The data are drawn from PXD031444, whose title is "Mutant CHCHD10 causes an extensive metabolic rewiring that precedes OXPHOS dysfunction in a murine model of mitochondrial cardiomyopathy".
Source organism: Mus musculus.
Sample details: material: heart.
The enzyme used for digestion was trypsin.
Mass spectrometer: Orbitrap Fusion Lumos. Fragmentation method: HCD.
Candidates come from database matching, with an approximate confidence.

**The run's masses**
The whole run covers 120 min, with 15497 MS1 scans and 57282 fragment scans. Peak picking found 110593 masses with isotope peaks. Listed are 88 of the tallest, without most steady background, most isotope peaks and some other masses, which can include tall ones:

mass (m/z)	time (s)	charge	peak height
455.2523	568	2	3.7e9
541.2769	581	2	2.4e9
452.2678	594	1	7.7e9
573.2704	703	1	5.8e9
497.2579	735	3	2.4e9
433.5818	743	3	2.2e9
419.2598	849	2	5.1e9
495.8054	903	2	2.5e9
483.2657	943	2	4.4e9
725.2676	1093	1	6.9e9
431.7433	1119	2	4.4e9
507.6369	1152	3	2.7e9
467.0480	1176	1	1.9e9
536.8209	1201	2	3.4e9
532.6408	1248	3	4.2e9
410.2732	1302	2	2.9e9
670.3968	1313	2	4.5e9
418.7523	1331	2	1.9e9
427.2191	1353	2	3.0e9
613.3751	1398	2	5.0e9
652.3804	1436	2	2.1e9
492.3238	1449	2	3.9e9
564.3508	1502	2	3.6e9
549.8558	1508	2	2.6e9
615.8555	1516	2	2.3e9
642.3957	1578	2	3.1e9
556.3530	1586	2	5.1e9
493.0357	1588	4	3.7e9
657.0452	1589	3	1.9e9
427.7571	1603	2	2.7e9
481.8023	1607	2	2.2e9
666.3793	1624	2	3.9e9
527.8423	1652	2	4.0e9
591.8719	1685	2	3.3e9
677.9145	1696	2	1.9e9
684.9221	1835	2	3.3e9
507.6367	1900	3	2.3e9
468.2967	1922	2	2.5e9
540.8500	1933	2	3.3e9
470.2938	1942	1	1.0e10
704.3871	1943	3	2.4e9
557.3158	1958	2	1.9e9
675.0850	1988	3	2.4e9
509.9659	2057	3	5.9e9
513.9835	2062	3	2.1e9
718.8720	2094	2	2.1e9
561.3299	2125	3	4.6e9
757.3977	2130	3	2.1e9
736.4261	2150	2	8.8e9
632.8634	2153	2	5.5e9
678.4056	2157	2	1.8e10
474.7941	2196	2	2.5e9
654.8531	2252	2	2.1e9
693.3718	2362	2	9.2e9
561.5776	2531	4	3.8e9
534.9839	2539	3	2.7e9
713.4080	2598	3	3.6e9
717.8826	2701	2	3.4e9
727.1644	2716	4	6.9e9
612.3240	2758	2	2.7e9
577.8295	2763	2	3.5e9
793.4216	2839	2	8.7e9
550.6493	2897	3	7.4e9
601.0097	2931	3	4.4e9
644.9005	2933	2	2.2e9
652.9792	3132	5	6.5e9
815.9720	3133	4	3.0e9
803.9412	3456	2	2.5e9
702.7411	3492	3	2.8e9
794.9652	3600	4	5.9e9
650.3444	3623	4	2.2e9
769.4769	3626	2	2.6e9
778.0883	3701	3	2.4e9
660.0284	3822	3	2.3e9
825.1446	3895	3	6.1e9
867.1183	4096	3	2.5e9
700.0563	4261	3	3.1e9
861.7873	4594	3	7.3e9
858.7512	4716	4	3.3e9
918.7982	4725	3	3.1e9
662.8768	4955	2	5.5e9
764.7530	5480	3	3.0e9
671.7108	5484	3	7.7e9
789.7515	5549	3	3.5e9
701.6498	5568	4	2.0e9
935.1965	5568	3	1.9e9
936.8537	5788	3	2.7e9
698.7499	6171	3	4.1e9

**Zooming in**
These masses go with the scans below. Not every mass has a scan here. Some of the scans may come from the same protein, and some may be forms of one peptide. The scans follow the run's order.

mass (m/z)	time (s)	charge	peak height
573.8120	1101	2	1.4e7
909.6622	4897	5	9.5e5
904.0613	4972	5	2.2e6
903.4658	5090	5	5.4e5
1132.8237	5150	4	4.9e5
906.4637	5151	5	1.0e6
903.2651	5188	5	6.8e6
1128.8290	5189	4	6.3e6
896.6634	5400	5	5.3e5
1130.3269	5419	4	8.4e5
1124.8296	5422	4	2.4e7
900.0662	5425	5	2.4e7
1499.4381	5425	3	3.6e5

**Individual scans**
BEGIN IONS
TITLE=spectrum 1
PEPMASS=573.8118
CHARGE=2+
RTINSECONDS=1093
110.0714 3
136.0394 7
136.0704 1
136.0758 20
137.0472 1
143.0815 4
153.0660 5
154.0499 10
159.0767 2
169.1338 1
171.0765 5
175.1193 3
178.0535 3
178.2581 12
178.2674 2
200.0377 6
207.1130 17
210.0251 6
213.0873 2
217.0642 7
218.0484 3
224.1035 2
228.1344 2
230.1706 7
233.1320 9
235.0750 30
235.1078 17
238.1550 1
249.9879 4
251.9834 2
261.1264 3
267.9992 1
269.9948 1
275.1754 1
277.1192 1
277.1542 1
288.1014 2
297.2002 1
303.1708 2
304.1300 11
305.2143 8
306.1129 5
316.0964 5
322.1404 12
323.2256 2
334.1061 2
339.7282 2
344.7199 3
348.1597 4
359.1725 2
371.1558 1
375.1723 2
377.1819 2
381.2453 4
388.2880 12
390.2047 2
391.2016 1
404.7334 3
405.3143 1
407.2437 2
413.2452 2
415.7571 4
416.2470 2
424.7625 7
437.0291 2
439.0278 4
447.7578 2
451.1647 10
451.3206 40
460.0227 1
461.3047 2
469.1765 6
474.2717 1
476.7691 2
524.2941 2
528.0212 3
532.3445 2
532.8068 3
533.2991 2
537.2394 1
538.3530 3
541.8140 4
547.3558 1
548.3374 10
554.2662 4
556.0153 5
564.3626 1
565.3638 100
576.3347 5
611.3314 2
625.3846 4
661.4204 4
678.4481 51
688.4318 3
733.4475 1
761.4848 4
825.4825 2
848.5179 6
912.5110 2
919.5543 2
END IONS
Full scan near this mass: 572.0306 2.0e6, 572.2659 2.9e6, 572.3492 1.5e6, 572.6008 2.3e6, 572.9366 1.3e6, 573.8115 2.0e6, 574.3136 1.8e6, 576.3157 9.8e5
Matched peaks: 451.3206 [y1], 565.3638 [y2], 678.4481 [y3], 825.4825 [y4], 413.2452 [y4²⁺], 912.5110 [y5], 235.1078 [b2], 322.1404 [b3], 469.1765 [b4], 547.3558 [y2-H2O], 548.3374 [y2-NH3], 661.4204 [y3-NH3], 761.4848 [y4-CH4SO], 381.2453 [y4-CH4SO²⁺], 404.7334 [y4-NH3²⁺], 848.5179 [y5-CH4SO], 447.7578 [y5-H2O²⁺], 919.5543 [y6-CH4SO], 304.1300 [b3-H2O], 451.1647 [b4-H2O], 207.1130 [a2], 541.8140 [precursor-CH4SO²⁺], 159.0767 [internal-AS], 217.0642 [internal-SM[+15.9949]-H2O], 228.1344 [internal-IN], 233.1320 [internal-M[+15.9949]I-CO], 235.0750 [internal-SM[+15.9949]], 261.1264 [internal-M[+15.9949]I], 288.1014 [internal-ASM[+15.9949]-H2O], 306.1129 [internal-ASM[+15.9949]], 348.1597 [internal-SM[+15.9949]I], 375.1723 [internal-M[+15.9949]IN], 136.0758 [immonium Y], 305.2143 [tag ion]
Assignment: YASM[+15.9949]INK[+304.2071]
How sure: confident
Source protein: NADH dehydrogenase [ubiquinone] 1 alpha subcomplex subunit 3 (Ndufa3, Q9CQ91)

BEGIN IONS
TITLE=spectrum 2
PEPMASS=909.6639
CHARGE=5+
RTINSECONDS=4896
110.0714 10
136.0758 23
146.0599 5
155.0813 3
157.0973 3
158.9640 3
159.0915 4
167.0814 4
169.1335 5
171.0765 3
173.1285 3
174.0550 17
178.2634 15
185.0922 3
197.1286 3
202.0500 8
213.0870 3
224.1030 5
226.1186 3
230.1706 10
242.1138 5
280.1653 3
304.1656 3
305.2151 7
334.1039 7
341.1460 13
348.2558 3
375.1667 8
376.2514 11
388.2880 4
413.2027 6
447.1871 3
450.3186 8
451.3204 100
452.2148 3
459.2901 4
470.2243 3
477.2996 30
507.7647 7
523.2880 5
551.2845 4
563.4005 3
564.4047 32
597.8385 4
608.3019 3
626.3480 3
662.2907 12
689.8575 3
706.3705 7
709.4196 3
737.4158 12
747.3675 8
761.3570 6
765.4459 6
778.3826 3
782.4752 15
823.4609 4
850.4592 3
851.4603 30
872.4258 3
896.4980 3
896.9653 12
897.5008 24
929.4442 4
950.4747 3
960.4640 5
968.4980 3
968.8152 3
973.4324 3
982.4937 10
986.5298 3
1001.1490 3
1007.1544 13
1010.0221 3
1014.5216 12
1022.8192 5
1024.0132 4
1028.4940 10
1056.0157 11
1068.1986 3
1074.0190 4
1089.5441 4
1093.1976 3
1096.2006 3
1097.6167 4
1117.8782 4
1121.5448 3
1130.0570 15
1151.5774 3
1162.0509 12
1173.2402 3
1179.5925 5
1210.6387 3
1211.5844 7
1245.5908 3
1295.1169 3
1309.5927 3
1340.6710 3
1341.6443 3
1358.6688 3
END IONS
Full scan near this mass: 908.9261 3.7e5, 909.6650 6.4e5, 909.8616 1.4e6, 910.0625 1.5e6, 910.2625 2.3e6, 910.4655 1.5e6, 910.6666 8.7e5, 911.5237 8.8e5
Matched peaks: 451.3204 [y1], 564.4047 [y2], 782.4752 [y3], 897.5008 [y4], 1097.6167 [y6], 597.8385 [y7²⁺], 626.3480 [y8²⁺], 376.2514 [b1], 477.2996 [b2], 737.4158 [b4], 851.4603 [b5], 1014.5216 [b6], 1210.6387 [b8], 896.9653 [b13²⁺], 982.4937 [b15²⁺], 1056.0157 [b16²⁺], 1162.0509 [b18²⁺], 1211.5844 [b19²⁺], 1028.4940 [b25³⁺], 765.4459 [y3-NH3], 459.2901 [b2-H2O], 1295.1169 [b21-NH3²⁺], 348.2558 [a1], 709.4196 [a4], 823.4609 [a5], 986.5298 [a6], 155.0813 [internal-GP], 157.0973 [internal-PS-CO], 167.0814 [internal-PS-H2O], 169.1335 [internal-PV-CO], 185.0922 [internal-PS], 197.1286 [internal-PV], 213.0870 [internal-PD], 224.1030 [internal-GPS-H2O], 226.1186 [internal-PQ], 242.1138 [internal-GPS], 334.1039 [internal-DW[+31.9898]], 341.1460 [internal-PQD], 375.1667 [internal-PYN], 413.2027 [internal-PSLD], 447.1871 [internal-LDW[+31.9898]], 551.2845 [internal-PQDPL], 608.3019 [internal-PQDPLG], 662.2907 [internal-PSHPQD], 110.0714 [immonium H], 136.0758 [immonium Y], 159.0915 [immonium W], 305.2151 [tag ion]
Assignment: [+304.2071]-ATPYNYPVPVRDDGNM[+15.9949]PDVPSHPQDPLGPSLDW[+31.9898]LK[+304.2071]
How sure: probable
Source protein: NADH dehydrogenase [ubiquinone] 1 alpha subcomplex subunit 3 (Ndufa3, Q9CQ91)

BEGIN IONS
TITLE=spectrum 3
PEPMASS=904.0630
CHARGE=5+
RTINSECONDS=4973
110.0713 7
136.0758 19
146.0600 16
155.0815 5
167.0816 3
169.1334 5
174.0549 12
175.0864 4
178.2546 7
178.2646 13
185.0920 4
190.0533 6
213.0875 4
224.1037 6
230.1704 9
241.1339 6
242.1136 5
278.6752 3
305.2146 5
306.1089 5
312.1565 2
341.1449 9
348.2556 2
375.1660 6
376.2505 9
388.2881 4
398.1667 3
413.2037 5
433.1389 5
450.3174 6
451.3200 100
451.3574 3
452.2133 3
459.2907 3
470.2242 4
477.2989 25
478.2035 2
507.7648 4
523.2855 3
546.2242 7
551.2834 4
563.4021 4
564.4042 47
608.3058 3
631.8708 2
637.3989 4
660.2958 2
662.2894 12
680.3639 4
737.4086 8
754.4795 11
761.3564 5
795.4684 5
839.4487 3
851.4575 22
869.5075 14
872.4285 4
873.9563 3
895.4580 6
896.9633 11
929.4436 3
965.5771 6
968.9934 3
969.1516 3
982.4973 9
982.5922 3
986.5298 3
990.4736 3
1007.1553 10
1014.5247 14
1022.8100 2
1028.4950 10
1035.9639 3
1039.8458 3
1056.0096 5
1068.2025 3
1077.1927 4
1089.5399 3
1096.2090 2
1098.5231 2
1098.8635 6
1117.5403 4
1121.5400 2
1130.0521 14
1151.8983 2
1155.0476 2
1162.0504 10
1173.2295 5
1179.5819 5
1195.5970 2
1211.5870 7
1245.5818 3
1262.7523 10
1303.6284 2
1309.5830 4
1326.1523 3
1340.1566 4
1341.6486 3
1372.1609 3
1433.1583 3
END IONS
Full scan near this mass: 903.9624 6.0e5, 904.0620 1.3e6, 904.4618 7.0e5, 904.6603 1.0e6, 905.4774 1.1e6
Compared with scan 2, the neutral mass is about 28.00 Da lighter. Shared peaks include that scan's b13²⁺, b15²⁺, b16²⁺, b18²⁺, b19²⁺, b25³⁺, y1 and y2. Shifted by that mass: that scan's y3 to 754.4795, y4 to 869.5075.
Matched peaks: 451.3200 [y1], 564.4042 [y2], 754.4795 [y3], 869.5075 [y4], 982.5922 [y5], 376.2505 [b1], 477.2989 [b2], 737.4086 [b4], 851.4575 [b5], 1014.5247 [b6], 839.4487 [b12²⁺], 896.9633 [b13²⁺], 982.4973 [b15²⁺], 1056.0096 [b16²⁺], 1162.0504 [b18²⁺], 1211.5870 [b19²⁺], 1303.6284 [b21²⁺], 1372.1609 [b22²⁺], 1028.4950 [b25³⁺], 1098.5231 [b27³⁺], 1117.5403 [b28³⁺], 459.2907 [b2-H2O], 348.2556 [a1], 986.5298 [a6], 155.0815 [internal-GP], 167.0816 [internal-PS-H2O], 185.0920 [internal-PS], 213.0875 [internal-PD], 224.1037 [internal-GPS-H2O], 242.1136 [internal-GPS], 306.1089 [internal-DW[+3.9949]], 312.1565 [internal-PDV], 341.1449 [internal-PQD], 375.1660 [internal-PYN], 413.2037 [internal-PSLD], 478.2035 [internal-HPQD], 551.2834 [internal-PQDPL], 608.3058 [internal-PQDPLG], 662.2894 [internal-PSHPQD], 110.0713 [immonium H], 136.0758 [immonium Y], 305.2146 [tag ion], 1098.8635 [b27³⁺ isotope]
Assignment: [+304.2071]-ATPYNYPVPVRDDGNM[+15.9949]PDVPSHPQDPLGPSLDW[+3.9949]LK[+304.2071]
How sure: probable
Source protein: NADH dehydrogenase [ubiquinone] 1 alpha subcomplex subunit 3 (Ndufa3, Q9CQ91)

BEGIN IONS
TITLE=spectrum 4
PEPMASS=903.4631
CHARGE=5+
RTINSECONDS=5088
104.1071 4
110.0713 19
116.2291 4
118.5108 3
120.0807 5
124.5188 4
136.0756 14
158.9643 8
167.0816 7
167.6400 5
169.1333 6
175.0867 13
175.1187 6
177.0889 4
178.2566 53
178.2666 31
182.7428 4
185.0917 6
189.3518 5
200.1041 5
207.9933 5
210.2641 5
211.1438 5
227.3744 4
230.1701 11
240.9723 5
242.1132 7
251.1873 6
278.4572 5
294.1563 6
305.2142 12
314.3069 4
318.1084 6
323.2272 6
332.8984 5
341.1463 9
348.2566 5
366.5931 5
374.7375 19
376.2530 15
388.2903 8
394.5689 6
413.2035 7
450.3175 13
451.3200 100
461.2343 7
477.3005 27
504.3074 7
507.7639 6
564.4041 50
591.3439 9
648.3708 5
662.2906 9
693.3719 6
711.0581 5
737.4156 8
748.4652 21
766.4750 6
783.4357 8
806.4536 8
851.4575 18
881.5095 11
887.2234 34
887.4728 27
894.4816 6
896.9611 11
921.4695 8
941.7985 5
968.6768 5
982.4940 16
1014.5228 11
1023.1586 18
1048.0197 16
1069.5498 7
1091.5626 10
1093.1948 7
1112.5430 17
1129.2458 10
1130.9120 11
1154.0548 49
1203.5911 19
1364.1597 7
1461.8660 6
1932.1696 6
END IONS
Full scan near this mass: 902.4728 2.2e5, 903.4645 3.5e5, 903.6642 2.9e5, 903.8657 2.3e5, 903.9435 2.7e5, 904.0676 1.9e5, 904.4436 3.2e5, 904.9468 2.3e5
Matched peaks: 451.3200 [y1], 564.4041 [y2], 766.4750 [y3], 881.5095 [y4], 376.2530 [b1], 477.3005 [b2], 737.4156 [b4], 851.4575 [b5], 1014.5228 [b6], 896.9611 [b13²⁺], 982.4940 [b15²⁺], 1048.0197 [b16²⁺], 1154.0548 [b18²⁺], 1203.5911 [b19²⁺], 1364.1597 [b22²⁺], 1023.1586 [b25³⁺], 1093.1948 [b27³⁺], 748.4652 [y3-H2O], 348.2566 [a1], 167.0816 [internal-PS-H2O], 185.0917 [internal-PS], 211.1438 [internal-PL], 242.1132 [internal-GPS], 318.1084 [internal-DW[+15.9949]], 341.1463 [internal-PQD], 413.2035 [internal-PSLD], 662.2906 [internal-PSHPQD], 110.0713 [immonium H], 136.0756 [immonium Y], 305.2142 [tag ion]
Assignment: [+304.2071]-ATPYNYPVPVRDDGNMPDVPSHPQDPLGPSLDW[+15.9949]LK[+304.2071] as its M+1 isotope
How sure: confident
Source protein: NADH dehydrogenase [ubiquinone] 1 alpha subcomplex subunit 3 (Ndufa3, Q9CQ91)

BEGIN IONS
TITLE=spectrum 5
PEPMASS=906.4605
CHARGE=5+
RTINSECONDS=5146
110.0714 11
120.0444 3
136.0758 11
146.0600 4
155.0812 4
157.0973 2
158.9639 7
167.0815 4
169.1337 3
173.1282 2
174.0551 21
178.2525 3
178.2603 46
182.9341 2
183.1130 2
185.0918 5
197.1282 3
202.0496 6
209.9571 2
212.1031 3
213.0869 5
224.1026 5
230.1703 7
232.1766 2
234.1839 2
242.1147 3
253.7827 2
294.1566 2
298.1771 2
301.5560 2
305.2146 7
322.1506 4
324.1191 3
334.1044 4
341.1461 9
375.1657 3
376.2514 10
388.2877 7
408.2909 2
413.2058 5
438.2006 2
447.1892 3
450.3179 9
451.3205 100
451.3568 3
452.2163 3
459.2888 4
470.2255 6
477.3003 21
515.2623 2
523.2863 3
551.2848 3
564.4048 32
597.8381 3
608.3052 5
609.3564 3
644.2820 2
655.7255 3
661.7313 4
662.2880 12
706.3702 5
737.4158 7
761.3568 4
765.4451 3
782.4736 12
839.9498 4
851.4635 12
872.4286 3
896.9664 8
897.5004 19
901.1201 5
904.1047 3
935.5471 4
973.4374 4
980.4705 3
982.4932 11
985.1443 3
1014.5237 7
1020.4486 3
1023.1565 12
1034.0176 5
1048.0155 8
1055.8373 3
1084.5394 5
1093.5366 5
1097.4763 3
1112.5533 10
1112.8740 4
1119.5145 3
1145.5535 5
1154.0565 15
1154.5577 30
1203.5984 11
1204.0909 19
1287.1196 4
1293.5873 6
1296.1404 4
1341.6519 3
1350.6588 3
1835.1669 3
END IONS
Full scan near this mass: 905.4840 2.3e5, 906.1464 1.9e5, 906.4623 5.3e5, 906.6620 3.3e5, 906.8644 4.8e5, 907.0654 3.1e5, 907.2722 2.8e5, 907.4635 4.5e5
Matched peaks: 451.3205 [y1], 564.4048 [y2], 782.4736 [y3], 897.5004 [y4], 597.8381 [y7²⁺], 376.2514 [b1], 477.3003 [b2], 737.4158 [b4], 851.4635 [b5], 1014.5237 [b6], 896.9664 [b13²⁺], 982.4932 [b15²⁺], 1048.0155 [b16²⁺], 1154.0565 [b18²⁺], 1203.5984 [b19²⁺], 1023.1565 [b25³⁺], 765.4451 [y3-NH3], 459.2888 [b2-H2O], 1145.5535 [b18-NH3²⁺], 1287.1196 [b21-NH3²⁺], 155.0812 [internal-GP], 157.0973 [internal-PS-CO], 167.0815 [internal-PS-H2O], 169.1337 [internal-PV-CO], 185.0918 [internal-PS], 197.1282 [internal-PV], 213.0869 [internal-PD], 224.1026 [internal-GPS-H2O], 242.1147 [internal-GPS], 298.1771 [internal-PSL], 322.1506 [internal-PSH], 334.1044 [internal-DW[+31.9898]], 341.1461 [internal-PQD], 375.1657 [internal-PYN], 413.2058 [internal-PSLD], 438.2006 [internal-PQDP], 447.1892 [internal-LDW[+31.9898]], 551.2848 [internal-PQDPL], 608.3052 [internal-PQDPLG], 662.2880 [internal-PSHPQD], 110.0714 [immonium H], 136.0758 [immonium Y], 305.2146 [tag ion], 1154.5577 [b18²⁺ isotope], 1204.0909 [b19²⁺ isotope]
Assignment: [+304.2071]-ATPYNYPVPVRDDGNMPDVPSHPQDPLGPSLDW[+31.9898]LK[+304.2071]
How sure: possible
Source protein: NADH dehydrogenase [ubiquinone] 1 alpha subcomplex subunit 3 (Ndufa3, Q9CQ91), if the peptide is right

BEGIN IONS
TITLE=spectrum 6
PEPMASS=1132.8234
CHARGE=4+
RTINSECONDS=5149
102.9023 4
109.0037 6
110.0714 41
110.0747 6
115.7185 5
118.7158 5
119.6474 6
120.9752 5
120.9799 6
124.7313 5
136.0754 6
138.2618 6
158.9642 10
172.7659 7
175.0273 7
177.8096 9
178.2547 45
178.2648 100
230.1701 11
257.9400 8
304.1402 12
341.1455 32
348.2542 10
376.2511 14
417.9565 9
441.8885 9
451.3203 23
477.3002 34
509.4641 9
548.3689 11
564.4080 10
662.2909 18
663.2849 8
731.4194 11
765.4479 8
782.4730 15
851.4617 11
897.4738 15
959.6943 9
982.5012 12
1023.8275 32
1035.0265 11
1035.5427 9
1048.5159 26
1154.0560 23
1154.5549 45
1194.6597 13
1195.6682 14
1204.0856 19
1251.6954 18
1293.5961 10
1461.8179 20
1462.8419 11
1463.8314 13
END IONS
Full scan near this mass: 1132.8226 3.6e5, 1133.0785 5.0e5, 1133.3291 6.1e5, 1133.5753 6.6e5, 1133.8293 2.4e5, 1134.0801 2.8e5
Matched peaks: 451.3203 [y1], 564.4080 [y2], 782.4730 [y3], 1194.6597 [y7], 1251.6954 [y8], 1461.8179 [y10], 731.4194 [y10²⁺], 376.2511 [b1], 477.3002 [b2], 851.4617 [b5], 982.5012 [b15²⁺], 1154.0560 [b18²⁺], 765.4479 [y3-NH3], 348.2542 [a1], 341.1455 [internal-PQD], 662.2909 [internal-PSHPQD], 110.0714 [immonium H], 136.0754 [immonium Y], 1154.5549 [b18²⁺ isotope], 1195.6682 [y7 isotope]
Assignment: [+304.2071]-ATPYNYPVPVRDDGNMPDVPSHPQDPLGPSLDW[+31.9898]LK[+304.2071]
How sure: possible
Source protein: NADH dehydrogenase [ubiquinone] 1 alpha subcomplex subunit 3 (Ndufa3, Q9CQ91), if the peptide is right

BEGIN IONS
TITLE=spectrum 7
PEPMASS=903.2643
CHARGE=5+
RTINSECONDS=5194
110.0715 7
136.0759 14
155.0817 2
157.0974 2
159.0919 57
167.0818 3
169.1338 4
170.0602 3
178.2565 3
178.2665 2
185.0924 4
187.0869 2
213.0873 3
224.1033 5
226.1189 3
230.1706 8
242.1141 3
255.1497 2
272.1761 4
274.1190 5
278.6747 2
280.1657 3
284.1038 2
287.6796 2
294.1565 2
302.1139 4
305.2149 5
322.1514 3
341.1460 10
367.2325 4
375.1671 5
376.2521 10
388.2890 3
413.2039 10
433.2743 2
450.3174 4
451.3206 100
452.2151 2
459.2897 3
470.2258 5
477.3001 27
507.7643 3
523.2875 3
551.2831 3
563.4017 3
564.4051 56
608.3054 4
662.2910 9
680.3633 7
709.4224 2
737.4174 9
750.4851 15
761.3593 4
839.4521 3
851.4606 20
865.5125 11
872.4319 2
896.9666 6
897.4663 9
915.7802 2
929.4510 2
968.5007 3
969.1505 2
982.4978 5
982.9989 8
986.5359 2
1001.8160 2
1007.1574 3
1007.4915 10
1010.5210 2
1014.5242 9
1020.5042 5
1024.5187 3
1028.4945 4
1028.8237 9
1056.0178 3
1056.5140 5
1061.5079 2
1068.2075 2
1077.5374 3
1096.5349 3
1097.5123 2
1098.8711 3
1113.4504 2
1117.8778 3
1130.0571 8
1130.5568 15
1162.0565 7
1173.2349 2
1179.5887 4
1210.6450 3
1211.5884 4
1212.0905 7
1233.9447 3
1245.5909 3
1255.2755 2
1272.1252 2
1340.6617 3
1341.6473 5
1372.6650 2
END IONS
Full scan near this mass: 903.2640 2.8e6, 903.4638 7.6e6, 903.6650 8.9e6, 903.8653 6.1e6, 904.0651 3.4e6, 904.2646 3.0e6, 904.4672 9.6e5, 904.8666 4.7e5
Against scan 3, this peptide measures about 3.99 Da lighter. The peaks in common include that scan's b13²⁺, b15²⁺, b16²⁺, b18²⁺, b19²⁺, b25³⁺, y1 and y2. Shifted by that mass: that scan's y3 to 750.4851, y4 to 865.5125.
Matched peaks: 451.3206 [y1], 564.4051 [y2], 750.4851 [y3], 865.5125 [y4], 376.2521 [b1], 477.3001 [b2], 737.4174 [b4], 851.4606 [b5], 1014.5242 [b6], 1210.6450 [b8], 839.4521 [b12²⁺], 896.9666 [b13²⁺], 982.4978 [b15²⁺], 1056.0178 [b16²⁺], 1162.0565 [b18²⁺], 1211.5884 [b19²⁺], 1028.4945 [b25³⁺], 367.2325 [y3-NH3²⁺], 459.2897 [b2-H2O], 709.4224 [a4], 986.5359 [a6], 155.0817 [internal-GP], 157.0974 [internal-PS-CO], 167.0818 [internal-PS-H2O], 185.0924 [internal-PS], 213.0873 [internal-PD], 224.1033 [internal-GPS-H2O], 226.1189 [internal-PQ], 242.1141 [internal-GPS], 274.1190 [internal-DW-CO], 302.1139 [internal-DW], 322.1514 [internal-PSH], 341.1460 [internal-PQD], 375.1671 [internal-PYN], 413.2039 [internal-PSLD], 551.2831 [internal-PQDPL], 608.3054 [internal-PQDPLG], 662.2910 [internal-PSHPQD], 110.0715 [immonium H], 136.0759 [immonium Y], 159.0919 [immonium W], 305.2149 [tag ion], 897.4663 [b13²⁺ isotope], 982.9989 [b15²⁺ isotope], 1028.8237 [b25³⁺ isotope], 1056.5140 [b16²⁺ isotope], 1212.0905 [b19²⁺ isotope]
Assignment: [+304.2071]-ATPYNYPVPVRDDGNM[+15.9949]PDVPSHPQDPLGPSLDWLK[+304.2071]
How sure: confident
Source protein: NADH dehydrogenase [ubiquinone] 1 alpha subcomplex subunit 3 (Ndufa3, Q9CQ91)

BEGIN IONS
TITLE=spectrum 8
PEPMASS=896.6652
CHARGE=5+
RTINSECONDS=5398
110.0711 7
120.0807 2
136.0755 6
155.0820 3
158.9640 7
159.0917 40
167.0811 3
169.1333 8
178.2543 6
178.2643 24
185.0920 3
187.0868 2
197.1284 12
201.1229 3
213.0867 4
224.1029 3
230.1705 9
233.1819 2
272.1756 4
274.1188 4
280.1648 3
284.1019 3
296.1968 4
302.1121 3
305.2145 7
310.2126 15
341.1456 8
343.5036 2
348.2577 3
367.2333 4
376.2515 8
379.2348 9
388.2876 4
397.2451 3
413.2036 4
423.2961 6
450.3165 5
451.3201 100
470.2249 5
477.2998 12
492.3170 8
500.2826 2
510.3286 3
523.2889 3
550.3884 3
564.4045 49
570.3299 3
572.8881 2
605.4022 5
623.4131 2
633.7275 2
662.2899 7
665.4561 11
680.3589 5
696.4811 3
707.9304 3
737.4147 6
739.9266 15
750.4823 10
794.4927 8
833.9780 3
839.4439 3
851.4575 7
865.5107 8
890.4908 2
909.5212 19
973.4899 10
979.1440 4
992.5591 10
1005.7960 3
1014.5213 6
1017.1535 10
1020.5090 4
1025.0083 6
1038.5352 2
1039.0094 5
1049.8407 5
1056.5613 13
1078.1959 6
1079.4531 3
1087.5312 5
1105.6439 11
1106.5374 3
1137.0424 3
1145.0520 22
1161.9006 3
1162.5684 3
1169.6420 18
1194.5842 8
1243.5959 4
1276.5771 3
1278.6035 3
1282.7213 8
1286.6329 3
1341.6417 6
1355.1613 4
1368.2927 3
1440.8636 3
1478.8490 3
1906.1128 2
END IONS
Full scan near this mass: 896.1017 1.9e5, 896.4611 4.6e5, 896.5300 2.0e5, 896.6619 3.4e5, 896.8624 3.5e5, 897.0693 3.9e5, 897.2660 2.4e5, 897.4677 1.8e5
Matched peaks: 451.3201 [y1], 564.4045 [y2], 750.4823 [y3], 865.5107 [y4], 376.2515 [b1], 477.2998 [b2], 737.4147 [b4], 851.4575 [b5], 1014.5213 [b6], 839.4439 [b12²⁺], 1243.5959 [b20²⁺], 979.1440 [b24³⁺], 1049.8407 [b26³⁺], 1087.5312 [b27³⁺], 1106.5374 [b28³⁺], 367.2333 [y3-NH3²⁺], 1278.6035 [b21-NH3²⁺], 348.2577 [a1], 296.1968 [internal-VPV], 341.1456 [internal-PQD], 413.2036 [internal-PSLD], 662.2899 [internal-PSHPQD], 110.0711 [immonium H], 136.0755 [immonium Y], 159.0917 [immonium W], 305.2145 [tag ion]
Assignment: [+304.2071]-ATPYNYPVPVRDDGN[-17.0265]MPDVPSHPQDPLGPSLDWLK[+304.2071]
How sure: unlikely
Runners-up: [+304.2071]-ATPYNYPVPVRDDGNMPDVPSHPQ[-17.0265]DPLGPSLDWLK[+304.2071] (unlikely)
Positional isomers that this scan does not fully resolve.
Source protein: NADH dehydrogenase [ubiquinone] 1 alpha subcomplex subunit 3 (Ndufa3, Q9CQ91), if the peptide is right

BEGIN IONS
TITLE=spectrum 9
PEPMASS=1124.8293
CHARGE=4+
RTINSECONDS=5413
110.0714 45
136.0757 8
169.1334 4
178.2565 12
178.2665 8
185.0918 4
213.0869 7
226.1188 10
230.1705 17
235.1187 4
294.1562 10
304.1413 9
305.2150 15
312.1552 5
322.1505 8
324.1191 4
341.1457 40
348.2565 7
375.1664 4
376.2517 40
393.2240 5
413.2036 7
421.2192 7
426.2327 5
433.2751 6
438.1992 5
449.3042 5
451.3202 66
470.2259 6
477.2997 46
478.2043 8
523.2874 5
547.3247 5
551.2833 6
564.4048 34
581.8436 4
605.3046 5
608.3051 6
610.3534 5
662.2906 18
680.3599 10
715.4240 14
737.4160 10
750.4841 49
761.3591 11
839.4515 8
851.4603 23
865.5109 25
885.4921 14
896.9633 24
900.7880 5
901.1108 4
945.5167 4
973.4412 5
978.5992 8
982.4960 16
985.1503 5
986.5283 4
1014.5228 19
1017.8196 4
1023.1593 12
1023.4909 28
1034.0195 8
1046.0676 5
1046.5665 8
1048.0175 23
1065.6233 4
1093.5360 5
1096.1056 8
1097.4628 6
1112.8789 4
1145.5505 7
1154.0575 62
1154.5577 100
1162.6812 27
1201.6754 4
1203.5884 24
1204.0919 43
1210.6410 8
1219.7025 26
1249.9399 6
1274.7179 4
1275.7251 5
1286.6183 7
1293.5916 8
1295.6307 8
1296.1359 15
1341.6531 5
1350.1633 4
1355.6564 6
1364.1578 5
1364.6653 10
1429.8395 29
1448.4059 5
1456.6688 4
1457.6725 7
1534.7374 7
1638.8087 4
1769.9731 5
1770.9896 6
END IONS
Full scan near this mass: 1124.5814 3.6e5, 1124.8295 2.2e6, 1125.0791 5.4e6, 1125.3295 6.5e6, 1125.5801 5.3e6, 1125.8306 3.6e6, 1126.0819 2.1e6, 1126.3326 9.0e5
Relative to scan 7, the neutral mass is about 16.00 Da lighter. The peaks in common include that scan's b8, b12²⁺, b13²⁺, b15²⁺, y1, y2, y3 and y4. Moved by the same mass, divided by the ion's charge: that scan's b16²⁺ to 1048.0175, b18²⁺ to 1154.0575, b19²⁺ to 1203.5884, b25³⁺ to 1023.1593.
Matched peaks: 451.3202 [y1], 564.4048 [y2], 750.4841 [y3], 865.5109 [y4], 978.5992 [y5], 1065.6233 [y6], 1162.6812 [y7], 581.8436 [y7²⁺], 1219.7025 [y8], 610.3534 [y8²⁺], 1429.8395 [y10], 715.4240 [y10²⁺], 1769.9731 [y13], 885.4921 [y13²⁺], 1046.0676 [y16²⁺], 376.2517 [b1], 477.2997 [b2], 737.4160 [b4], 851.4603 [b5], 1014.5228 [b6], 1210.6410 [b8], 839.4515 [b12²⁺], 896.9633 [b13²⁺], 982.4960 [b15²⁺], 1048.0175 [b16²⁺], 1154.0575 [b18²⁺], 1203.5884 [b19²⁺], 1295.6307 [b21²⁺], 1364.1578 [b22²⁺], 1023.1593 [b25³⁺], 945.5167 [y14-NH3²⁺], 1145.5505 [b18-NH3²⁺], 1286.6183 [b21-H2O²⁺], 1355.6564 [b22-NH3²⁺], 348.2565 [a1], 449.3042 [a2], 986.5283 [a6], 185.0918 [internal-PS], 213.0869 [internal-PD], 226.1188 [internal-PQ], 235.1187 [internal-HP], 304.1413 [internal-PSH-H2O], 312.1552 [internal-PDV], 322.1505 [internal-PSH], 341.1457 [internal-PQD], 375.1664 [internal-PYN], 413.2036 [internal-PSLD], 421.2192 [internal-VPSH], 438.1992 [internal-PQDP], 478.2043 [internal-HPQD], 551.2833 [internal-PQDPL], 608.3051 [internal-PQDPLG], 662.2906 [internal-PSHPQD], 110.0714 [immonium H], 136.0757 [immonium Y], 305.2150 [tag ion], 1023.4909 [b25³⁺ isotope], 1046.5665 [y16²⁺ isotope], 1154.5577 [b18²⁺ isotope], 1204.0919 [b19²⁺ isotope], 1296.1359 [b21²⁺ isotope], 1364.6653 [b22²⁺ isotope], 1770.9896 [y13 isotope]
Assignment: [+304.2071]-ATPYNYPVPVRDDGNMPDVPSHPQDPLGPSLDWLK[+304.2071]
How sure: confident
Source protein: NADH dehydrogenase [ubiquinone] 1 alpha subcomplex subunit 3 (Ndufa3, Q9CQ91)

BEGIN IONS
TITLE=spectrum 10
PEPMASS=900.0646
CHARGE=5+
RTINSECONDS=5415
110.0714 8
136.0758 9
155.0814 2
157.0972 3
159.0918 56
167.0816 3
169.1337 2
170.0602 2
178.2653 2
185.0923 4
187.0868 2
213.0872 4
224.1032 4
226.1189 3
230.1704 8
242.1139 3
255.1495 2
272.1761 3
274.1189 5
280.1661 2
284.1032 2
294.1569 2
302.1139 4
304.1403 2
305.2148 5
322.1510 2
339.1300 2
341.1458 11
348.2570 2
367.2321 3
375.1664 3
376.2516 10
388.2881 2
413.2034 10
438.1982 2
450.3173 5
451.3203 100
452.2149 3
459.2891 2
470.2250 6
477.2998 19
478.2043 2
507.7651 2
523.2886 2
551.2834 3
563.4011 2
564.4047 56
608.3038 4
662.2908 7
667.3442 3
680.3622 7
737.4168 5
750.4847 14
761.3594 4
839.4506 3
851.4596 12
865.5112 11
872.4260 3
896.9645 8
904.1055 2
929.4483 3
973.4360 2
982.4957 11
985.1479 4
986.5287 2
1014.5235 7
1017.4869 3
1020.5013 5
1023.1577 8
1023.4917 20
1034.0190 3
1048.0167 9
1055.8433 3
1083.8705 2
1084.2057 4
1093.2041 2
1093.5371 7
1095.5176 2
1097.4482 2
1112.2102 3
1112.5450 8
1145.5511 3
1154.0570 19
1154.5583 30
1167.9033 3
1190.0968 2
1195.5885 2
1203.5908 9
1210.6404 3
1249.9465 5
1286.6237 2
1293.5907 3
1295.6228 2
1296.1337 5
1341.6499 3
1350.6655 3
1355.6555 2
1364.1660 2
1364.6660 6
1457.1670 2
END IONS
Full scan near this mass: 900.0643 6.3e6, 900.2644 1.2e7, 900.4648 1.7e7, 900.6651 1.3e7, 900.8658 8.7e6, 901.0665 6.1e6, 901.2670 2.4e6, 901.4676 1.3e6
Same neutral mass as scan 9, at another charge and at about the same time. The peaks in common include scan 9's b19²⁺, b21²⁺, b22²⁺, b25³⁺, y1, y2, y3 and y4.
Matched peaks: 451.3203 [y1], 564.4047 [y2], 750.4847 [y3], 865.5112 [y4], 376.2516 [b1], 477.2998 [b2], 737.4168 [b4], 851.4596 [b5], 1014.5235 [b6], 1210.6404 [b8], 839.4506 [b12²⁺], 896.9645 [b13²⁺], 982.4957 [b15²⁺], 1048.0167 [b16²⁺], 1154.0570 [b18²⁺], 1203.5908 [b19²⁺], 1295.6228 [b21²⁺], 1364.1660 [b22²⁺], 1023.1577 [b25³⁺], 1093.2041 [b27³⁺], 1112.2102 [b28³⁺], 367.2321 [y3-NH3²⁺], 459.2891 [b2-H2O], 1145.5511 [b18-NH3²⁺], 1286.6237 [b21-H2O²⁺], 1355.6555 [b22-NH3²⁺], 348.2570 [a1], 986.5287 [a6], 155.0814 [internal-GP], 157.0972 [internal-PS-CO], 167.0816 [internal-PS-H2O], 185.0923 [internal-PS], 213.0872 [internal-PD], 224.1032 [internal-GPS-H2O], 226.1189 [internal-PQ], 242.1139 [internal-GPS], 274.1189 [internal-DW-CO], 302.1139 [internal-DW], 304.1403 [internal-PSH-H2O], 322.1510 [internal-PSH], 341.1458 [internal-PQD], 375.1664 [internal-PYN], 413.2034 [internal-PSLD], 438.1982 [internal-PQDP], 478.2043 [internal-HPQD], 551.2834 [internal-PQDPL], 608.3038 [internal-PQDPLG], 662.2908 [internal-PSHPQD], 110.0714 [immonium H], 136.0758 [immonium Y], 159.0918 [immonium W], 305.2148 [tag ion], 1023.4917 [b25³⁺ isotope], 1093.5371 [b27³⁺ isotope], 1112.5450 [b28³⁺ isotope], 1154.5583 [b18²⁺ isotope], 1296.1337 [b21²⁺ isotope], 1364.6660 [b22²⁺ isotope]
Assignment: [+304.2071]-ATPYNYPVPVRDDGNMPDVPSHPQDPLGPSLDWLK[+304.2071]
How sure: confident
Source protein: NADH dehydrogenase [ubiquinone] 1 alpha subcomplex subunit 3 (Ndufa3, Q9CQ91)

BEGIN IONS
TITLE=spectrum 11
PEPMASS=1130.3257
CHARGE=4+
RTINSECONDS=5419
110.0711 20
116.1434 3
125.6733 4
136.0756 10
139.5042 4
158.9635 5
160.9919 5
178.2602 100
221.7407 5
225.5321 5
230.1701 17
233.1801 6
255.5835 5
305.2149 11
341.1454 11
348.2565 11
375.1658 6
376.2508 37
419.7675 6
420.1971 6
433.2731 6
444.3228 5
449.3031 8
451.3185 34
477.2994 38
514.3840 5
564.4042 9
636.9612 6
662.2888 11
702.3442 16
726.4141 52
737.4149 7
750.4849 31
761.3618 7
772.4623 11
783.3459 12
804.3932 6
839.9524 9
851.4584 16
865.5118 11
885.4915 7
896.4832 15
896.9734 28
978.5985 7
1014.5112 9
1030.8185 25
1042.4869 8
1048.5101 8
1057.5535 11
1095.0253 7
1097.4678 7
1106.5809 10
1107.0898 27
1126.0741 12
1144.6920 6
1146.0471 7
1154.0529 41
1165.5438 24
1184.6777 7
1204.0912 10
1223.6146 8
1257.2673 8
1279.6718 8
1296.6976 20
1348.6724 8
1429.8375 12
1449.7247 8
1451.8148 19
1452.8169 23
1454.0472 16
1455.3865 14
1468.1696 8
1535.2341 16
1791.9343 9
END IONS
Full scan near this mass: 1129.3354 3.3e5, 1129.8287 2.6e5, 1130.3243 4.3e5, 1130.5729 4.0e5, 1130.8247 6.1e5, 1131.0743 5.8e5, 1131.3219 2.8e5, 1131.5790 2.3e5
Matched peaks: -
Assignment: no confident match

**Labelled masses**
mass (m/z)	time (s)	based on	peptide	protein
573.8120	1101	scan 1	YASM[+15.9949]INK[+304.2071]	Ndufa3
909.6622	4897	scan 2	[+304.2071]-ATPYNYPVPVRDDGNM[+15.9949]PDVPSHPQDPLGPSLDW[+31.9898]LK[+304.2071]	Ndufa3
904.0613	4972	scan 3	[+304.2071]-ATPYNYPVPVRDDGNM[+15.9949]PDVPSHPQDPLGPSLDW[+3.9949]LK[+304.2071]	Ndufa3
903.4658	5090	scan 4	[+304.2071]-ATPYNYPVPVRDDGNMPDVPSHPQDPLGPSLDW[+15.9949]LK[+304.2071] as its M+1 isotope	Ndufa3
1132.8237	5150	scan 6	[+304.2071]-ATPYNYPVPVRDDGNMPDVPSHPQDPLGPSLDW[+31.9898]LK[+304.2071] (only a guess)	Ndufa3, if the peptide is right
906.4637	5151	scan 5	[+304.2071]-ATPYNYPVPVRDDGNMPDVPSHPQDPLGPSLDW[+31.9898]LK[+304.2071] (only a guess)	Ndufa3, if the peptide is right
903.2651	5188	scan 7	[+304.2071]-ATPYNYPVPVRDDGNM[+15.9949]PDVPSHPQDPLGPSLDWLK[+304.2071]	Ndufa3
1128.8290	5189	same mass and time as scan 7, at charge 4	[+304.2071]-ATPYNYPVPVRDDGNM[+15.9949]PDVPSHPQDPLGPSLDWLK[+304.2071]	Ndufa3
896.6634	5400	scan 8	[+304.2071]-ATPYNYPVPVRDDGN[-17.0265]MPDVPSHPQDPLGPSLDWLK[+304.2071] (only a guess)	Ndufa3, if the peptide is right
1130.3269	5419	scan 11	unassigned	-
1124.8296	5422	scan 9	[+304.2071]-ATPYNYPVPVRDDGNMPDVPSHPQDPLGPSLDWLK[+304.2071]	Ndufa3
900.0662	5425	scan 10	[+304.2071]-ATPYNYPVPVRDDGNMPDVPSHPQDPLGPSLDWLK[+304.2071]	Ndufa3
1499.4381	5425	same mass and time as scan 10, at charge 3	[+304.2071]-ATPYNYPVPVRDDGNMPDVPSHPQDPLGPSLDWLK[+304.2071]	Ndufa3

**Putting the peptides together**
- Scans 1, 2, 3, 4, 7, 9 and 10: 2 peptides of NADH dehydrogenase [ubiquinone] 1 alpha subcomplex subunit 3 (Ndufa3, Q9CQ91). These scans cover residues 41-82 of its 84 residues. Scans 5, 6 and 8 may belong here too.